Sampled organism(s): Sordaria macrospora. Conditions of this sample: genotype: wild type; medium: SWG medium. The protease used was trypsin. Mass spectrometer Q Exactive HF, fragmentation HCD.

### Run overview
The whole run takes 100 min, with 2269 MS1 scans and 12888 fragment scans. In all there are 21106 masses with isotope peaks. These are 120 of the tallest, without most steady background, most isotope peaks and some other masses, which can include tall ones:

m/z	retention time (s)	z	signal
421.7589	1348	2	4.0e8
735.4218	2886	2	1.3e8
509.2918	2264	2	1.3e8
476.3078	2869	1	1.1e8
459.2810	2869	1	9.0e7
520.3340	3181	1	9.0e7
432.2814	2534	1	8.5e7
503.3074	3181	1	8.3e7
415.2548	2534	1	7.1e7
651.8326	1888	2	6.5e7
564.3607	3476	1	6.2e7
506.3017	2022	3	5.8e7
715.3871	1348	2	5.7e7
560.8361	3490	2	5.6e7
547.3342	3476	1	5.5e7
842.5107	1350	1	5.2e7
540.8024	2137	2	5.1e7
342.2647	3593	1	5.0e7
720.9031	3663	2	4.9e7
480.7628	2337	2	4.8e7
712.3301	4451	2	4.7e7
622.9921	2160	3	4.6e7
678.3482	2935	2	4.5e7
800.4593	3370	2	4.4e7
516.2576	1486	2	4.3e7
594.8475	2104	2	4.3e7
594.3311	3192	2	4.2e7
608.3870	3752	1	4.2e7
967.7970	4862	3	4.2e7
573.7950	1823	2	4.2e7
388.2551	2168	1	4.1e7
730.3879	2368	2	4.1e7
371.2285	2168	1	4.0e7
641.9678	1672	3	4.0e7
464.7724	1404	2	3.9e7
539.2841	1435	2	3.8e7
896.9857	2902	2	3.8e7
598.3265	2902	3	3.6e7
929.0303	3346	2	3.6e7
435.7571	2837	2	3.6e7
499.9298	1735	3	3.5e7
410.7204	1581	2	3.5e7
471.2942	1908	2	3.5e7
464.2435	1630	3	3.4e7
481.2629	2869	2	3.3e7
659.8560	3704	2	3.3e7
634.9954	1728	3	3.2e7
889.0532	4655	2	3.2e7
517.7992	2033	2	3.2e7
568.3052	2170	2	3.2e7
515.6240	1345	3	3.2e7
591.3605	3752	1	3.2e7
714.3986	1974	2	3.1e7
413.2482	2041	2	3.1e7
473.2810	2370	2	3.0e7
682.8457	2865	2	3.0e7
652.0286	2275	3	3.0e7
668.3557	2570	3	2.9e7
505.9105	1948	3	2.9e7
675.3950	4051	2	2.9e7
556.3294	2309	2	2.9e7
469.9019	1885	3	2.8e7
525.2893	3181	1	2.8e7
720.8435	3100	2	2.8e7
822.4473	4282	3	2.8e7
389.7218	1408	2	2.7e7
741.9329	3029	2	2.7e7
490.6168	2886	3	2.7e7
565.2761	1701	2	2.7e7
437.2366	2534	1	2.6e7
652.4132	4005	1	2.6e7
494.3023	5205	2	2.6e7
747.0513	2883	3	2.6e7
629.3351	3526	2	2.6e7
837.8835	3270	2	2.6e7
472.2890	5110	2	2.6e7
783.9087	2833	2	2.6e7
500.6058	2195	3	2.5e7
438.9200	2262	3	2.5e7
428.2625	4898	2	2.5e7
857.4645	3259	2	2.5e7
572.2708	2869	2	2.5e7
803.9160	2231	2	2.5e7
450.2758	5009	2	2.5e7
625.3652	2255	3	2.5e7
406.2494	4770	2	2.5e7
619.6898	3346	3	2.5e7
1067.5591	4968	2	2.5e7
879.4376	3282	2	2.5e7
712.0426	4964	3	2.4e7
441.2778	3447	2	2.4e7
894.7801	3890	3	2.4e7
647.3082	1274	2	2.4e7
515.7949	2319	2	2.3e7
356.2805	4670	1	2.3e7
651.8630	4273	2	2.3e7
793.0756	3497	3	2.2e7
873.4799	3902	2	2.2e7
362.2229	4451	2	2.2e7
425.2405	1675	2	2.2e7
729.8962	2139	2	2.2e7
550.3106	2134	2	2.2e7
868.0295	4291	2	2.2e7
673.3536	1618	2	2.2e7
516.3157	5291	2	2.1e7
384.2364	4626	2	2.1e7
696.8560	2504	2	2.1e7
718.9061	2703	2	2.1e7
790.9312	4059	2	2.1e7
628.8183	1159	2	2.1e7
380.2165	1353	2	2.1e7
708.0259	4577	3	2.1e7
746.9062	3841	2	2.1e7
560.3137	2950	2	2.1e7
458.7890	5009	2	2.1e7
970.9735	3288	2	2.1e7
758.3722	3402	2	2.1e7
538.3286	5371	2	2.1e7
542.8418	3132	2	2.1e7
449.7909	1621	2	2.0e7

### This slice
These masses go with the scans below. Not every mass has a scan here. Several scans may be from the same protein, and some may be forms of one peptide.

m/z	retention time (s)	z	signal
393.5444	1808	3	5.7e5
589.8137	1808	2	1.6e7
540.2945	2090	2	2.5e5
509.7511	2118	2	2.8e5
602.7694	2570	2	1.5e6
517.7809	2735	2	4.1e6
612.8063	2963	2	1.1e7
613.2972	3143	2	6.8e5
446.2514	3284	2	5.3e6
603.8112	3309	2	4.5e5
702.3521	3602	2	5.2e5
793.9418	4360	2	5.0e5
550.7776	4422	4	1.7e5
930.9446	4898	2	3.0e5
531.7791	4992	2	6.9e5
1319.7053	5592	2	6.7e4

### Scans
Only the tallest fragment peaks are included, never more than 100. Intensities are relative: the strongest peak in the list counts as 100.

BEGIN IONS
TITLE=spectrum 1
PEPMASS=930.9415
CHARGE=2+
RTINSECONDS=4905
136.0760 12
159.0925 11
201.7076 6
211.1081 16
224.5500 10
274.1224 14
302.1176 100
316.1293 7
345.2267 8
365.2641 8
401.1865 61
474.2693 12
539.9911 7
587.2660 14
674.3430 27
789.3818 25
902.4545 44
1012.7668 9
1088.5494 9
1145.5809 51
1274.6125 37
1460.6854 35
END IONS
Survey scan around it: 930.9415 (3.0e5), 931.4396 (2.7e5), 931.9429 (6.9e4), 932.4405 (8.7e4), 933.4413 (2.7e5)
Likeliest peptide: [Formyl]-C[Carbamidomethyl]LVWEGSVLDAEEGIR
P(correct): 0.90
Could also be: none
Peak identities: y3 +GIR (345.2267); y4 +E (474.2693); y6 +AE (674.3430); y7 +D (789.3818); y8 +L (902.4545); y10 +SV (1088.5494); y11 +G (1145.5809); y12 +E (1274.6125); y13 +W (1460.6854); b2 +[Formyl]-C[Carbamidomethyl]L (302.1176); b3 +V (401.1865); b4 +W (587.2660); a2 (274.1224); WE internal (316.1293); imm(W) (159.0925)

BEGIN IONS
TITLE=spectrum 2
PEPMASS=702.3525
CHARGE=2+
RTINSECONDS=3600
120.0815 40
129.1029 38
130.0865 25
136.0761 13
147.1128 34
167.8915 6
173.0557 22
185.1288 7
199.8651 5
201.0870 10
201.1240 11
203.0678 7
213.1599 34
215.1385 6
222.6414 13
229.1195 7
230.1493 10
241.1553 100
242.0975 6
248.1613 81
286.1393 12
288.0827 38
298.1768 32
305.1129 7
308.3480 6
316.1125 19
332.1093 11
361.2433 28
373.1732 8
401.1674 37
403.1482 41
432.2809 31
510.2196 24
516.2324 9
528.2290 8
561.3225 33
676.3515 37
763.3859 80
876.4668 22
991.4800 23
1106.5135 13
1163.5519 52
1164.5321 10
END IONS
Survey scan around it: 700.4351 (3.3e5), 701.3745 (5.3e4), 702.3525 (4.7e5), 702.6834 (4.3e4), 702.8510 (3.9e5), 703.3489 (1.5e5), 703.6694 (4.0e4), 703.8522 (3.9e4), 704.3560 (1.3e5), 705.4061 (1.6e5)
Likeliest peptide: [Formyl]-VIGDDLSDEAITK
P(correct): 0.70
Could also be: none
Peak identities: y1 +K (147.1128); y2 +T (248.1613); y3 +I (361.2433); y4 +A (432.2809); y5 +E (561.3225); y6 +D (676.3515); y7 +S (763.3859); y8 +L (876.4668); y9 +D (991.4800); y10 +D (1106.5135); y11 +G (1163.5519); b2 +[Formyl]-VI (241.1553); b3 +G (298.1768); b5 +DD (528.2290); y1-H2O (129.1029); y1-NH3 (130.0865); y2-H2O (230.1493); b5-H2O (510.2196); a2 (213.1599); GD internal (173.0557); AI internal (185.1288); EA internal (201.0870); LS internal (201.1240); SD internal (203.0678); IT internal (215.1385); DL internal (229.1195); IGD internal (286.1393); GDD internal (288.0827); DEA internal (316.1125); SDE internal (332.1093); IGDD internal (401.1674); SDEA internal (403.1482)

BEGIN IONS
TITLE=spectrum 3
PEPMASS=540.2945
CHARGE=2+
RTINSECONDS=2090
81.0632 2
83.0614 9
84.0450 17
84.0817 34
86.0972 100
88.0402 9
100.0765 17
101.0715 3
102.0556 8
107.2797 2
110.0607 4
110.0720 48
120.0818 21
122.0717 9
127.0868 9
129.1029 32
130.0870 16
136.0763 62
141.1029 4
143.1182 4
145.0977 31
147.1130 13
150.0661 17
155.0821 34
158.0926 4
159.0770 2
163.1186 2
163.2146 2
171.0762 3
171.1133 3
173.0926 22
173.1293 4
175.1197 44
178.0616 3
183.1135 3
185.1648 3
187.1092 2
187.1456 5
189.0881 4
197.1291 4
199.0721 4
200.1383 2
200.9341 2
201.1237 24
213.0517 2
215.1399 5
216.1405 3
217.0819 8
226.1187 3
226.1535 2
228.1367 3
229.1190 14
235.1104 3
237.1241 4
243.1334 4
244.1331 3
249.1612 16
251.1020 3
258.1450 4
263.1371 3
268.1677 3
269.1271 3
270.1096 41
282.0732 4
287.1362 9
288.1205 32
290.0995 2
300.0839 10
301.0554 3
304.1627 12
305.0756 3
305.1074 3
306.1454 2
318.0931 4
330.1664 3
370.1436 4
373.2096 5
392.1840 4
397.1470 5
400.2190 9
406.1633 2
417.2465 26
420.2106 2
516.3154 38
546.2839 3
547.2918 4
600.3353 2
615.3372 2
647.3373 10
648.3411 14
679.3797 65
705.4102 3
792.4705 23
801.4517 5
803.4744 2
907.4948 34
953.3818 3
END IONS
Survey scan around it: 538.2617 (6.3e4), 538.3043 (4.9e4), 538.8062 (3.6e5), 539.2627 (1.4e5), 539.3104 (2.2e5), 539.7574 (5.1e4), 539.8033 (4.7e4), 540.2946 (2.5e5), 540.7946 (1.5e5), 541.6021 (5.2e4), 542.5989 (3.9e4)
Likeliest peptide: ATDLYVLER
P(correct): 0.99
Could also be: none
Peak identities: y1 +R (175.1197); y2 +E (304.1627); y3 +L (417.2465); y4 +V (516.3154); y5 +Y (679.3797); y6 +L (792.4705); y7 +D (907.4948); b2 +AT (173.0926); b3 +D (288.1205); y1-NH3 (158.0926); y2-NH3 (287.1362); y3-NH3 (400.2190); b2-H2O (155.0821); b3-H2O (270.1096); a2 (145.0977); TD-CO internal (189.0881); TD-H2O internal (199.0721); DL-CO internal (201.1237); LE-CO internal (215.1399); TD internal (217.0819); DL internal (229.1190); LE internal (243.1334); TDL internal (330.1664); DLY internal (392.1840); imm(E-H2O) (84.0450); imm(L/I) (86.0972); imm(D) (88.0402); imm(E) (102.0556); imm(Y) (136.0763)

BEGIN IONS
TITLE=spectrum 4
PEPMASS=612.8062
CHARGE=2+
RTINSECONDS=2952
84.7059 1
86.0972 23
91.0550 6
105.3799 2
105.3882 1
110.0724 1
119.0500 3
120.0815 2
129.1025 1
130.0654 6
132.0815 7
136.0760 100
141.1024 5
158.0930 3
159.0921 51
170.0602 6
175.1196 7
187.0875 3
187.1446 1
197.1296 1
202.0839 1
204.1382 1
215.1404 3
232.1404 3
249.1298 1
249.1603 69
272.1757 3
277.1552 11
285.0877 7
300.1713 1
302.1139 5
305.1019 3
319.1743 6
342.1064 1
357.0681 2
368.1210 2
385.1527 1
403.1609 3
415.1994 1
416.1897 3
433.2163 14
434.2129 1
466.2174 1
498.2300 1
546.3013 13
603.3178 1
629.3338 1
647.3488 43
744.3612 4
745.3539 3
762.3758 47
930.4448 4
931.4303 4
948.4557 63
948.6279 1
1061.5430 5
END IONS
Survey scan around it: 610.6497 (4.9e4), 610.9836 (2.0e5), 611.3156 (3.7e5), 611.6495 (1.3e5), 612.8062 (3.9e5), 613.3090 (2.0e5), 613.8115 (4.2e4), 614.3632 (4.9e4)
Likeliest peptide: YLWDTLNSGR
P(correct): 0.99
Could also be: none
Peak identities: y1 +R (175.1196); y2 +G (232.1404); y3 +S (319.1743); y4 +N (433.2163); y5 +L (546.3013); y6 +T (647.3488); y7 +D (762.3758); y8 +W (948.4557); y9 +L (1061.5430); b2 +YL (277.1552); y1-NH3 (158.0930); y4-NH3 (416.1897); y6-H2O (629.3338); y7-H2O (744.3612); y7-NH3 (745.3539); y8-H2O (930.4448); y8-NH3 (931.4303); y8-NH3^2 (466.2174); a2 (249.1603); TL-CO internal (187.1446); TL-H2O internal (197.1296); NS internal (202.0839); TL internal (215.1404); LW-CO internal (272.1757); LW internal (300.1713); WD internal (302.1139); WDT-H2O internal (385.1527); WDT internal (403.1609); LWD internal (415.1994); imm(L/I) (86.0972); imm(Y) (136.0760); imm(W) (159.0921)

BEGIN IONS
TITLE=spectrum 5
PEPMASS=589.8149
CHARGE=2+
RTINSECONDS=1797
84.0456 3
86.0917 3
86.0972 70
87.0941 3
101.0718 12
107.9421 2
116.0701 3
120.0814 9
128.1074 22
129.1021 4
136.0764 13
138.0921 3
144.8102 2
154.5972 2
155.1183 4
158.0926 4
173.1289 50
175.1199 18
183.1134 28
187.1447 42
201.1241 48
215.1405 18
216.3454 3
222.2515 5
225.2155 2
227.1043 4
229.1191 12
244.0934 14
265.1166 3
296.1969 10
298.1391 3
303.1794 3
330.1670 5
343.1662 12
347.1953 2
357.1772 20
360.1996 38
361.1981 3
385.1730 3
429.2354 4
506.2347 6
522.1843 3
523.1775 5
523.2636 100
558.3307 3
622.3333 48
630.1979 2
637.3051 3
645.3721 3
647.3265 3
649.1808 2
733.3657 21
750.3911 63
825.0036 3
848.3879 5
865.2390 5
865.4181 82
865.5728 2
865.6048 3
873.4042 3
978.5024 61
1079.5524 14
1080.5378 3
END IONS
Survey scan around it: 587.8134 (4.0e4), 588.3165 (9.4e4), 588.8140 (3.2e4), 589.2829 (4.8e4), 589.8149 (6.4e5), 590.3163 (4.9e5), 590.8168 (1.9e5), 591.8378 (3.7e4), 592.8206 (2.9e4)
Likeliest peptide: VTLDQVYGGAR
P(correct): 0.99
Could also be: none
Peak identities: y1 +R (175.1199); y3 +GA (303.1794); y4 +G (360.1996); y5 +Y (523.2636); y6 +V (622.3333); y7 +Q (750.3911); y8 +D (865.4181); y9 +L (978.5024); y10 +T (1079.5524); b2 +VT (201.1241); b4 +LD (429.2354); y1-NH3 (158.0926); y5-NH3 (506.2347); y7-NH3 (733.3657); y8-NH3 (848.3879); b2-H2O (183.1134); b3-H2O (296.1969); a2 (173.1289); TL-CO internal (187.1447); TL internal (215.1405); LD internal (229.1191); DQ internal (244.0934); TLD internal (330.1670); LDQ internal (357.1772); imm(Q-NH3) (84.0456); imm(L/I) (86.0972); imm(Q) (101.0718); imm(Y) (136.0764)

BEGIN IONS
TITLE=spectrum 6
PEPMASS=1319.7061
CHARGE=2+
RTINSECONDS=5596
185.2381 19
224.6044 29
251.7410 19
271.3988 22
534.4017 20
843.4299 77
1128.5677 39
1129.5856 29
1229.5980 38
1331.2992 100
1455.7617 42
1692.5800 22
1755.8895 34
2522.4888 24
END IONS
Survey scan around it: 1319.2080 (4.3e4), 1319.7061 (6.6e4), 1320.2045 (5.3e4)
Likeliest peptide: EPLPEGLFWLLLTGEVPSEQQVR at M+1
P(correct): 0.60
Could also be: none
Peak identities: y7 (843.4299); y10 +GEV (1128.5677); y11 +T (1229.5980); y13 +LL (1455.7617)

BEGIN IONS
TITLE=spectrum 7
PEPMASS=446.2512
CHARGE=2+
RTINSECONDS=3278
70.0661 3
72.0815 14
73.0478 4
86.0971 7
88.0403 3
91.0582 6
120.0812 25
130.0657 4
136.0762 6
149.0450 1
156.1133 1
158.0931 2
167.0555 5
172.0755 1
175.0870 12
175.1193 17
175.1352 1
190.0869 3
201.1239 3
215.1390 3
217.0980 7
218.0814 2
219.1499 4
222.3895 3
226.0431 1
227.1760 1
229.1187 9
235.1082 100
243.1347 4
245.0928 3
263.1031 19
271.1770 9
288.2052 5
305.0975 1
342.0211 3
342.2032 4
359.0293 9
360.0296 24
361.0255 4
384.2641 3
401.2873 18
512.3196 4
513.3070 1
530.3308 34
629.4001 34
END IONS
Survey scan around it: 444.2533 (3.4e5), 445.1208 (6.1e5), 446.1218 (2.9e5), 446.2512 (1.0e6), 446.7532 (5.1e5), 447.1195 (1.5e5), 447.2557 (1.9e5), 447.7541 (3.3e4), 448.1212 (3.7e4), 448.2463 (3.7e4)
Likeliest peptide: DFVELLR
P(correct): 0.99
Could also be: none
Peak identities: y1 +R (175.1193); y2 +L (288.2052); y3 +L (401.2873); y4 +E (530.3308); y5 +V (629.4001); b2 +DF (263.1031); y1-NH3 (158.0931); y2-NH3 (271.1770); y3-NH3 (384.2641); y4-H2O (512.3196); y4-NH3 (513.3070); b2-H2O (245.0928); a1 (88.0403); a2 (235.1082); VE-CO internal (201.1239); EL-CO internal (215.1390); LL internal (227.1760); VE internal (229.1187); EL internal (243.1347); VEL internal (342.2032); imm(V) (72.0815); imm(L/I) (86.0971); imm(F) (120.0812)

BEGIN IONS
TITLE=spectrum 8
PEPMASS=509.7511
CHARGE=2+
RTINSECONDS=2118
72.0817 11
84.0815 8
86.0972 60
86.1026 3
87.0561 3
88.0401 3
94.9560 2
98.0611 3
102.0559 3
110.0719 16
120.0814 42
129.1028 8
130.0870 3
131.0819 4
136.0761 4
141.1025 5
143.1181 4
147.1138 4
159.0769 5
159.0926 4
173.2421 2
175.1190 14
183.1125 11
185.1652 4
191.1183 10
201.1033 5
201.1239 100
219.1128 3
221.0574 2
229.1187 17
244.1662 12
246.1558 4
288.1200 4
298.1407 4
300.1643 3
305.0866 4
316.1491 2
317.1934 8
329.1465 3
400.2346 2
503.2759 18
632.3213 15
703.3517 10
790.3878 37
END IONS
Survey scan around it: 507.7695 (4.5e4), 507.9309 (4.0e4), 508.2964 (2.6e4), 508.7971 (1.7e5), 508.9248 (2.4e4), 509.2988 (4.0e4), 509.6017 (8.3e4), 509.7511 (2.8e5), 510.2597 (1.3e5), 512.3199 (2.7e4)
Likeliest peptide: DLSAEWAAR
P(correct): 0.99
Could also be: none
Peak identities: y1 +R (175.1190); y2 +A (246.1558); y3 +A (317.1934); y4 +W (503.2759); y5 +E (632.3213); y6 +A (703.3517); y7 +S (790.3878); b2 +DL (229.1187); b3 +S (316.1491); y3-NH3 (300.1643); b3-H2O (298.1407); a1 (88.0401); a2 (201.1239); SA-CO internal (131.0819); SA internal (159.0769); SAE internal (288.1200); imm(L/I) (86.0972); imm(E) (102.0559); imm(W) (159.0926)

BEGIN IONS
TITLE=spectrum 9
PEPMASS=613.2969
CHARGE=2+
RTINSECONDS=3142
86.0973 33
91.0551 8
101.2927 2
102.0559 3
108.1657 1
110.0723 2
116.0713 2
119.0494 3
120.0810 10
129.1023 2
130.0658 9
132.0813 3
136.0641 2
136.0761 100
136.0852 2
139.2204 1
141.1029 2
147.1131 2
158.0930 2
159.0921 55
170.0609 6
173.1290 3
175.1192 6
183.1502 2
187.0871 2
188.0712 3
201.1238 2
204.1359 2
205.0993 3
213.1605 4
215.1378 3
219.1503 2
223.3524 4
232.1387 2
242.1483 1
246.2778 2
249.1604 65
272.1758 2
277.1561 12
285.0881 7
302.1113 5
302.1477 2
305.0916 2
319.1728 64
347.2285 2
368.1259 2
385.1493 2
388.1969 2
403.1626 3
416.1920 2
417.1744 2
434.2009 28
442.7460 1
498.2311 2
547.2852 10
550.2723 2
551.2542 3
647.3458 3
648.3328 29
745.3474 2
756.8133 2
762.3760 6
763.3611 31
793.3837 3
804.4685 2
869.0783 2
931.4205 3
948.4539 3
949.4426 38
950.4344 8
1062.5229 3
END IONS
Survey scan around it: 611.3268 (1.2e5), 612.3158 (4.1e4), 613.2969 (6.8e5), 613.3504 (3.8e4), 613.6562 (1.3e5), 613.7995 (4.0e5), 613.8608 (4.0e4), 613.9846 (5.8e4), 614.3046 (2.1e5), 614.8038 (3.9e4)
Relative to scan 4, the neutral mass is about 0.98 Da heavier. The peaks in common include scan 4's b2, y1, y2 and y3. Shifted by that mass: that scan's y4 to 434.2009, y5 to 547.2852, y6 to 648.3328, y7 to 763.3611, y8 to 949.4426.
Likeliest peptide: YLWDTLN[Deamidated]SGR
P(correct): 0.99
Could also be: none
Peak identities: y1 +R (175.1192); y2 +G (232.1387); y3 +S (319.1728); y4 +N[Deamidated] (434.2009); y5 +L (547.2852); y6 +T (648.3328); y7 +D (763.3611); y8 +W (949.4426); y9 +L (1062.5229); b2 +YL (277.1561); y1-NH3 (158.0930); y3-NH3 (302.1477); y4-H2O (416.1920); y4-NH3 (417.1744); y7-H2O (745.3474); y8-H2O (931.4205); a2 (249.1604); TL internal (215.1378); WDT-H2O internal (385.1493); WDT internal (403.1626); imm(L/I) (86.0973); imm(Y) (136.0761); imm(W) (159.0921)

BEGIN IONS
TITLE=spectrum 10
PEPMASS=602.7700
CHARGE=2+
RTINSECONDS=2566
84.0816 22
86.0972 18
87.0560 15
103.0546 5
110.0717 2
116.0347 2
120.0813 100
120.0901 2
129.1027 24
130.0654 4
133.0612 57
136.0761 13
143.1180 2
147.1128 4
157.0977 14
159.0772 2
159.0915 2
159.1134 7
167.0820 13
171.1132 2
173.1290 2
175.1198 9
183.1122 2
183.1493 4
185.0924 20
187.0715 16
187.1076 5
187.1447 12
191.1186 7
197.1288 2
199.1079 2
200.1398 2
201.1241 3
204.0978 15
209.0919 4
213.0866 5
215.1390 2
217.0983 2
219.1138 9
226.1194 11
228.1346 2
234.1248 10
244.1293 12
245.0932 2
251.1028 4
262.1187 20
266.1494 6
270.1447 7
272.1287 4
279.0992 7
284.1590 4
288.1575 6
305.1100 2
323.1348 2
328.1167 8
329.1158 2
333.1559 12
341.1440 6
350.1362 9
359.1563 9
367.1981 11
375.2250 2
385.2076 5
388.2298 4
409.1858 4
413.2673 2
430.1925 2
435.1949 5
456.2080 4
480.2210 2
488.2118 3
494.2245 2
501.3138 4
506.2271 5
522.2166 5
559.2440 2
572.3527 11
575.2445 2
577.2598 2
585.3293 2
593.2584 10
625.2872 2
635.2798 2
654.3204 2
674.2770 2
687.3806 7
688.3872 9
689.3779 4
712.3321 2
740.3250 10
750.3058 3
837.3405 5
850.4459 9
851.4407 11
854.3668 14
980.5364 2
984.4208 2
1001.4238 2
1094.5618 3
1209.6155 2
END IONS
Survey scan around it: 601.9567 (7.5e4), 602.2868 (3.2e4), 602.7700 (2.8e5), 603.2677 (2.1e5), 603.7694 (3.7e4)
Likeliest peptide: DKDYAFNFAN
P(correct): 0.99
Could also be: none
Peak identities: y1 +N (133.0612); y2 +A (204.0978); b2 +DK (244.1293); b3 +D (359.1563); b4 +Y (522.2166); b5 +A (593.2584); b6 +F (740.3250); b7 +N (854.3668); y1-NH3 (116.0347); y2-NH3 (187.0715); y3-H2O (333.1559); b2-H2O (226.1194); b3-H2O (341.1440); b5-H2O (575.2445); b7-NH3 (837.3405); a4 (494.2245); a6 (712.3321); DYA internal (350.1362); FNF internal (409.1858); AFNF internal (480.2210); imm(K-NH3) (84.0816); imm(N) (87.0560); imm(F) (120.0813); imm(Y) (136.0761)

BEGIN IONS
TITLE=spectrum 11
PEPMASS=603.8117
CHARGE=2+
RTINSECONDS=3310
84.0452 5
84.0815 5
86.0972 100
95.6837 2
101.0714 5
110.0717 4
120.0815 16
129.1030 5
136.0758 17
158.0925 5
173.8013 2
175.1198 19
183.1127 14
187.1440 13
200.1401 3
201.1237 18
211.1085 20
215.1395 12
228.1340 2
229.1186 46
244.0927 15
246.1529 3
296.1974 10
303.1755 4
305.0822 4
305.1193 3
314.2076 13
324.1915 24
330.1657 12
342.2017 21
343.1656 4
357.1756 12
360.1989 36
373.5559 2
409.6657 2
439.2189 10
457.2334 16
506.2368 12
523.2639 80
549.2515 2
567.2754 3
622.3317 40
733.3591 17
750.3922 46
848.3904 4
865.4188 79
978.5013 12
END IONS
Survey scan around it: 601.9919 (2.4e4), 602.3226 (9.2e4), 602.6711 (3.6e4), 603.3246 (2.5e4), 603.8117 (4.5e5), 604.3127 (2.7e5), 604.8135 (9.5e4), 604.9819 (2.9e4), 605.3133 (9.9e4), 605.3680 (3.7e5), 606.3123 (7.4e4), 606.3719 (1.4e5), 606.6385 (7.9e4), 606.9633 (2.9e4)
Relative to scan 5, the neutral mass is about 27.99 Da heavier. Shared peaks include that scan's y1, y3, y4, y5, y6, y7, y8 and y9. Moved by the same mass: that scan's b2 to 229.1186, b4 to 457.2334.
Likeliest peptide: [Formyl]-VTLDQVYGGAR
P(correct): 0.85
Could also be: none
Peak identities: y1 +R (175.1198); y2 +A (246.1529); y3 +G (303.1755); y4 +G (360.1989); y5 +Y (523.2639); y6 +V (622.3317); y7 +Q (750.3922); y8 +D (865.4188); y9 +L (978.5013); b2 +[Formyl]-VT (229.1186); b3 +L (342.2017); b4 +D (457.2334); y1-NH3 (158.0925); y5-NH3 (506.2368); y7-NH3 (733.3591); y8-NH3 (848.3904); b2-H2O (211.1085); b3-H2O (324.1915); b4-H2O (439.2189); b5-H2O (567.2754); a2 (201.1237); a3 (314.2076); TL-CO internal (187.1440); QV-CO internal (200.1401); TL internal (215.1395); QV internal (228.1340); DQ internal (244.0927); TLD internal (330.1657); LDQ internal (357.1756); imm(Q-NH3) (84.0452); imm(L/I) (86.0972); imm(Q) (101.0714); imm(Y) (136.0758)

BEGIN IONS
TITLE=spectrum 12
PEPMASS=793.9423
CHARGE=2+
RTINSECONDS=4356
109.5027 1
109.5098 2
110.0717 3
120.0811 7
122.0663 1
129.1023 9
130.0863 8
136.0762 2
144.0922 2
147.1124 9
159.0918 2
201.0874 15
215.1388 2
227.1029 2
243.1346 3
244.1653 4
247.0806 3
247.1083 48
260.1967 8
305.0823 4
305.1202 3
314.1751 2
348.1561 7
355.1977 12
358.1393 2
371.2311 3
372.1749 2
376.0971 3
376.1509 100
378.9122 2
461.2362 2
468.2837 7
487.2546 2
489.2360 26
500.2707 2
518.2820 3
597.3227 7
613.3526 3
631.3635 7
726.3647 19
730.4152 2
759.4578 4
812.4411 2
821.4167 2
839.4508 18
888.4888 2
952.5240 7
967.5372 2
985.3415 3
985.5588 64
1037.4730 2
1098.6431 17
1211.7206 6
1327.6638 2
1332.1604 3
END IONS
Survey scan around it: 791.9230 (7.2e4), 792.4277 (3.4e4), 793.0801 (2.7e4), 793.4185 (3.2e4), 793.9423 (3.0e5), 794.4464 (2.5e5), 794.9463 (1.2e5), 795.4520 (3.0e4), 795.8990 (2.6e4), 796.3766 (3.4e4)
Likeliest peptide: [Formyl]-FAELLPEKIEEIK
P(correct): 0.90
Could also be: none
Peak identities: y1 +K (147.1124); y2 +I (260.1967); y4 +EE (518.2820); y5 +I (631.3635); y6 +K (759.4578); y7 +E (888.4888); y8 +P (985.5588); y9 +L (1098.6431); y10 +L (1211.7206); b2 +[Formyl]-FA (247.1083); b3 +E (376.1509); b4 +L (489.2360); b11 (1327.6638); y1-H2O (129.1023); y1-NH3 (130.0863); y3-H2O (371.2311); y4-H2O (500.2707); y5-H2O (613.3526); y8-H2O (967.5372); b3-H2O (358.1393); a3 (348.1561); a4 (461.2362); AE internal (201.0874); EL-CO internal (215.1388); PE internal (227.1029); EL internal (243.1346); PEK internal (355.1977); IEE internal (372.1749); LPEK internal (468.2837); PEKIE internal (597.3227); PEKIEE internal (726.3647); imm(F) (120.0811)

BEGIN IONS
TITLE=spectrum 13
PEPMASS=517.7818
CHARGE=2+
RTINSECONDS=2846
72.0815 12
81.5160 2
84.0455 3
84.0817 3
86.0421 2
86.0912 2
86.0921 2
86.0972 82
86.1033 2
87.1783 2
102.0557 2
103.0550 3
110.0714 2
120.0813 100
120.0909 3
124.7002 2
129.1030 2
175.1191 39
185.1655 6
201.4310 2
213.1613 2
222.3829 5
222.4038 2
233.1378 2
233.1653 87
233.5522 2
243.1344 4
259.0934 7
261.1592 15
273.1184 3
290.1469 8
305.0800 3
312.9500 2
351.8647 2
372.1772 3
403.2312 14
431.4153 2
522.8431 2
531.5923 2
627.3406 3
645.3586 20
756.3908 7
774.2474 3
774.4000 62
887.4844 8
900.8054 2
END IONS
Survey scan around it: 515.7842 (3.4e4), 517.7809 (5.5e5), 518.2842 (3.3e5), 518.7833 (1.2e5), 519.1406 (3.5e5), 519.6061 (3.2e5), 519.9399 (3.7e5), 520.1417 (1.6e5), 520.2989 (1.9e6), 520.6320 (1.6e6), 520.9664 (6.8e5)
Likeliest peptide: FIEELIDR
P(correct): 0.99
Could also be: none
Peak identities: y1 +R (175.1191); y2 +D (290.1469); y3 +I (403.2312); y5 +EL (645.3586); y6 +E (774.4000); y7 +I (887.4844); b2 +FI (261.1592); y2-NH3 (273.1184); y5-H2O (627.3406); y6-H2O (756.3908); a2 (233.1653); IE internal (243.1344); EE internal (259.0934); IEE internal (372.1772); imm(E-H2O) (84.0455); imm(L/I) (86.0972); imm(E) (102.0557); imm(F) (120.0813)

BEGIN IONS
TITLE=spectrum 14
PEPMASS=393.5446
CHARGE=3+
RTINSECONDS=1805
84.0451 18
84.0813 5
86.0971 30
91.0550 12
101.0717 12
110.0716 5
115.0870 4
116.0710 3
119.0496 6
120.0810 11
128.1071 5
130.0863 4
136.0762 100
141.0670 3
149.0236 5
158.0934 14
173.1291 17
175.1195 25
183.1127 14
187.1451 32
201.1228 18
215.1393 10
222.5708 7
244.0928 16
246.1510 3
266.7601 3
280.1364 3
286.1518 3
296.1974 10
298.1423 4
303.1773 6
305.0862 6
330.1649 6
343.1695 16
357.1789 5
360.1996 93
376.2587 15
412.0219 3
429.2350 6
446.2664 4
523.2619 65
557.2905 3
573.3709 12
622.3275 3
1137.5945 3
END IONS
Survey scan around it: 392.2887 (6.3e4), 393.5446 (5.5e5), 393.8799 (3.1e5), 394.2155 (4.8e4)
Same neutral mass as scan 5, in a different charge state and at about the same time. Shared peaks include that scan's b2, b4, y1, y3, y4, y5 and y6.
Likeliest peptide: VTLDQVYGGAR
P(correct): 0.99
Could also be: none
Peak identities: y1 +R (175.1195); y3 +GA (303.1773); y4 +G (360.1996); y5 +Y (523.2619); y6 +V (622.3275); b2 +VT (201.1228); b4 +LD (429.2350); b5 +Q (557.2905); y1-NH3 (158.0934); y3-NH3 (286.1518); y4-NH3 (343.1695); b2-H2O (183.1127); b3-H2O (296.1974); a2 (173.1291); TL-CO internal (187.1451); TL internal (215.1393); DQ internal (244.0928); TLD internal (330.1649); LDQ internal (357.1789); imm(Q-NH3) (84.0451); imm(L/I) (86.0971); imm(Q) (101.0717); imm(Y) (136.0762)

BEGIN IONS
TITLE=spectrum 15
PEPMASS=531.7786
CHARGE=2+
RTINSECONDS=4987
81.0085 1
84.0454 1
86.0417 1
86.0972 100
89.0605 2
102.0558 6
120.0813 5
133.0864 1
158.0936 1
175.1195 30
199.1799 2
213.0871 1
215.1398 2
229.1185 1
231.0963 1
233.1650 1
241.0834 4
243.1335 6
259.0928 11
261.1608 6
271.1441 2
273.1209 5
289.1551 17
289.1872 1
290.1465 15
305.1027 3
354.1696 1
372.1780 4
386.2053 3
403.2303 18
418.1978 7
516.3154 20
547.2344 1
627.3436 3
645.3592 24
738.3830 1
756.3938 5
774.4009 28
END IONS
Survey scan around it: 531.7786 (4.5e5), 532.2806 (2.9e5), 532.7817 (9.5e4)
Compared with scan 13, the neutral mass is about 27.99 Da heavier. Shared peaks include scan 13's y1, y2, y3, y5 and y6. Moved by the same mass: that scan's b2 to 289.1551.
Likeliest peptide: [Formyl]-FIEELIDR
P(correct): 0.85
Could also be: none
Peak identities: y1 +R (175.1195); y2 +D (290.1465); y3 +I (403.2303); y4 +L (516.3154); y5 +E (645.3592); y6 +E (774.4009); b2 +[Formyl]-FI (289.1551); b3 +E (418.1978); y1-NH3 (158.0936); y2-NH3 (273.1209); y3-NH3 (386.2053); y5-H2O (627.3436); y6-H2O (756.3938); b2-H2O (271.1441); a2 (261.1608); IE-CO internal (215.1398); ID internal (229.1185); EE-CO internal (231.0963); EE-H2O internal (241.0834); IE internal (243.1335); EE internal (259.0928); IEE-H2O internal (354.1696); IEE internal (372.1780); imm(E-H2O) (84.0454); imm(L/I) (86.0972); imm(E) (102.0558); imm(F) (120.0813)

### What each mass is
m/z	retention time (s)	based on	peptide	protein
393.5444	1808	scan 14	VTLDQVYGGAR	Citrate synthase (A0A8S8ZFM5)
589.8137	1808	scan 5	VTLDQVYGGAR	Citrate synthase (A0A8S8ZFM5)
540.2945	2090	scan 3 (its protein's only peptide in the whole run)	ATDLYVLER	EKC/KEOPS complex subunit BUD32 (A0A8S8ZGG4) (rests on one peptide)
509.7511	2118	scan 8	DLSAEWAAR	Citrate synthase (A0A8S8ZFM5)
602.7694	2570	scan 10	DKDYAFNFAN	Citrate synthase (A0A8S8ZFM5)
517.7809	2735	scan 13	FIEELIDR	Citrate synthase (A0A8S8ZFM5)
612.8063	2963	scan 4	YLWDTLNSGR	Citrate synthase (A0A8S8ZFM5)
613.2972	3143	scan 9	YLWDTLN[Deamidated]SGR	Citrate synthase (A0A8S8ZFM5)
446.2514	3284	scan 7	DFVELLR	Citrate synthase (A0A8S8ZFM5)
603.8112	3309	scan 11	[Formyl]-VTLDQVYGGAR	Citrate synthase (A0A8S8ZFM5)
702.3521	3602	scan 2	[Formyl]-VIGDDLSDEAITK (uncertain)	Citrate synthase (A0A8S8ZFM5), if the peptide is right
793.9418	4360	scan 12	[Formyl]-FAELLPEKIEEIK	Citrate synthase (A0A8S8ZFM5)
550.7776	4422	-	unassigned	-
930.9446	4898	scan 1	[Formyl]-C[Carbamidomethyl]LVWEGSVLDAEEGIR	Citrate synthase (A0A8S8ZFM5)
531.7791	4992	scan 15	[Formyl]-FIEELIDR	Citrate synthase (A0A8S8ZFM5)
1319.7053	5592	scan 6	EPLPEGLFWLLLTGEVPSEQQVR at M+1 (uncertain)	Citrate synthase (A0A8S8ZFM5), if the peptide is right

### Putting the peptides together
- Scans 1, 4, 5, 7, 8, 9, 10, 11, 12, 13, 14 and 15: 8 peptides of Citrate synthase (SMACR_02401, A0A8S8ZFM5). These scans cover residues 42-54, 68-78, 82-97, 141-149, 155-162, 237-246, 255-261 and 336-345 of its 469 residues. Scans 2 and 6 may belong here too.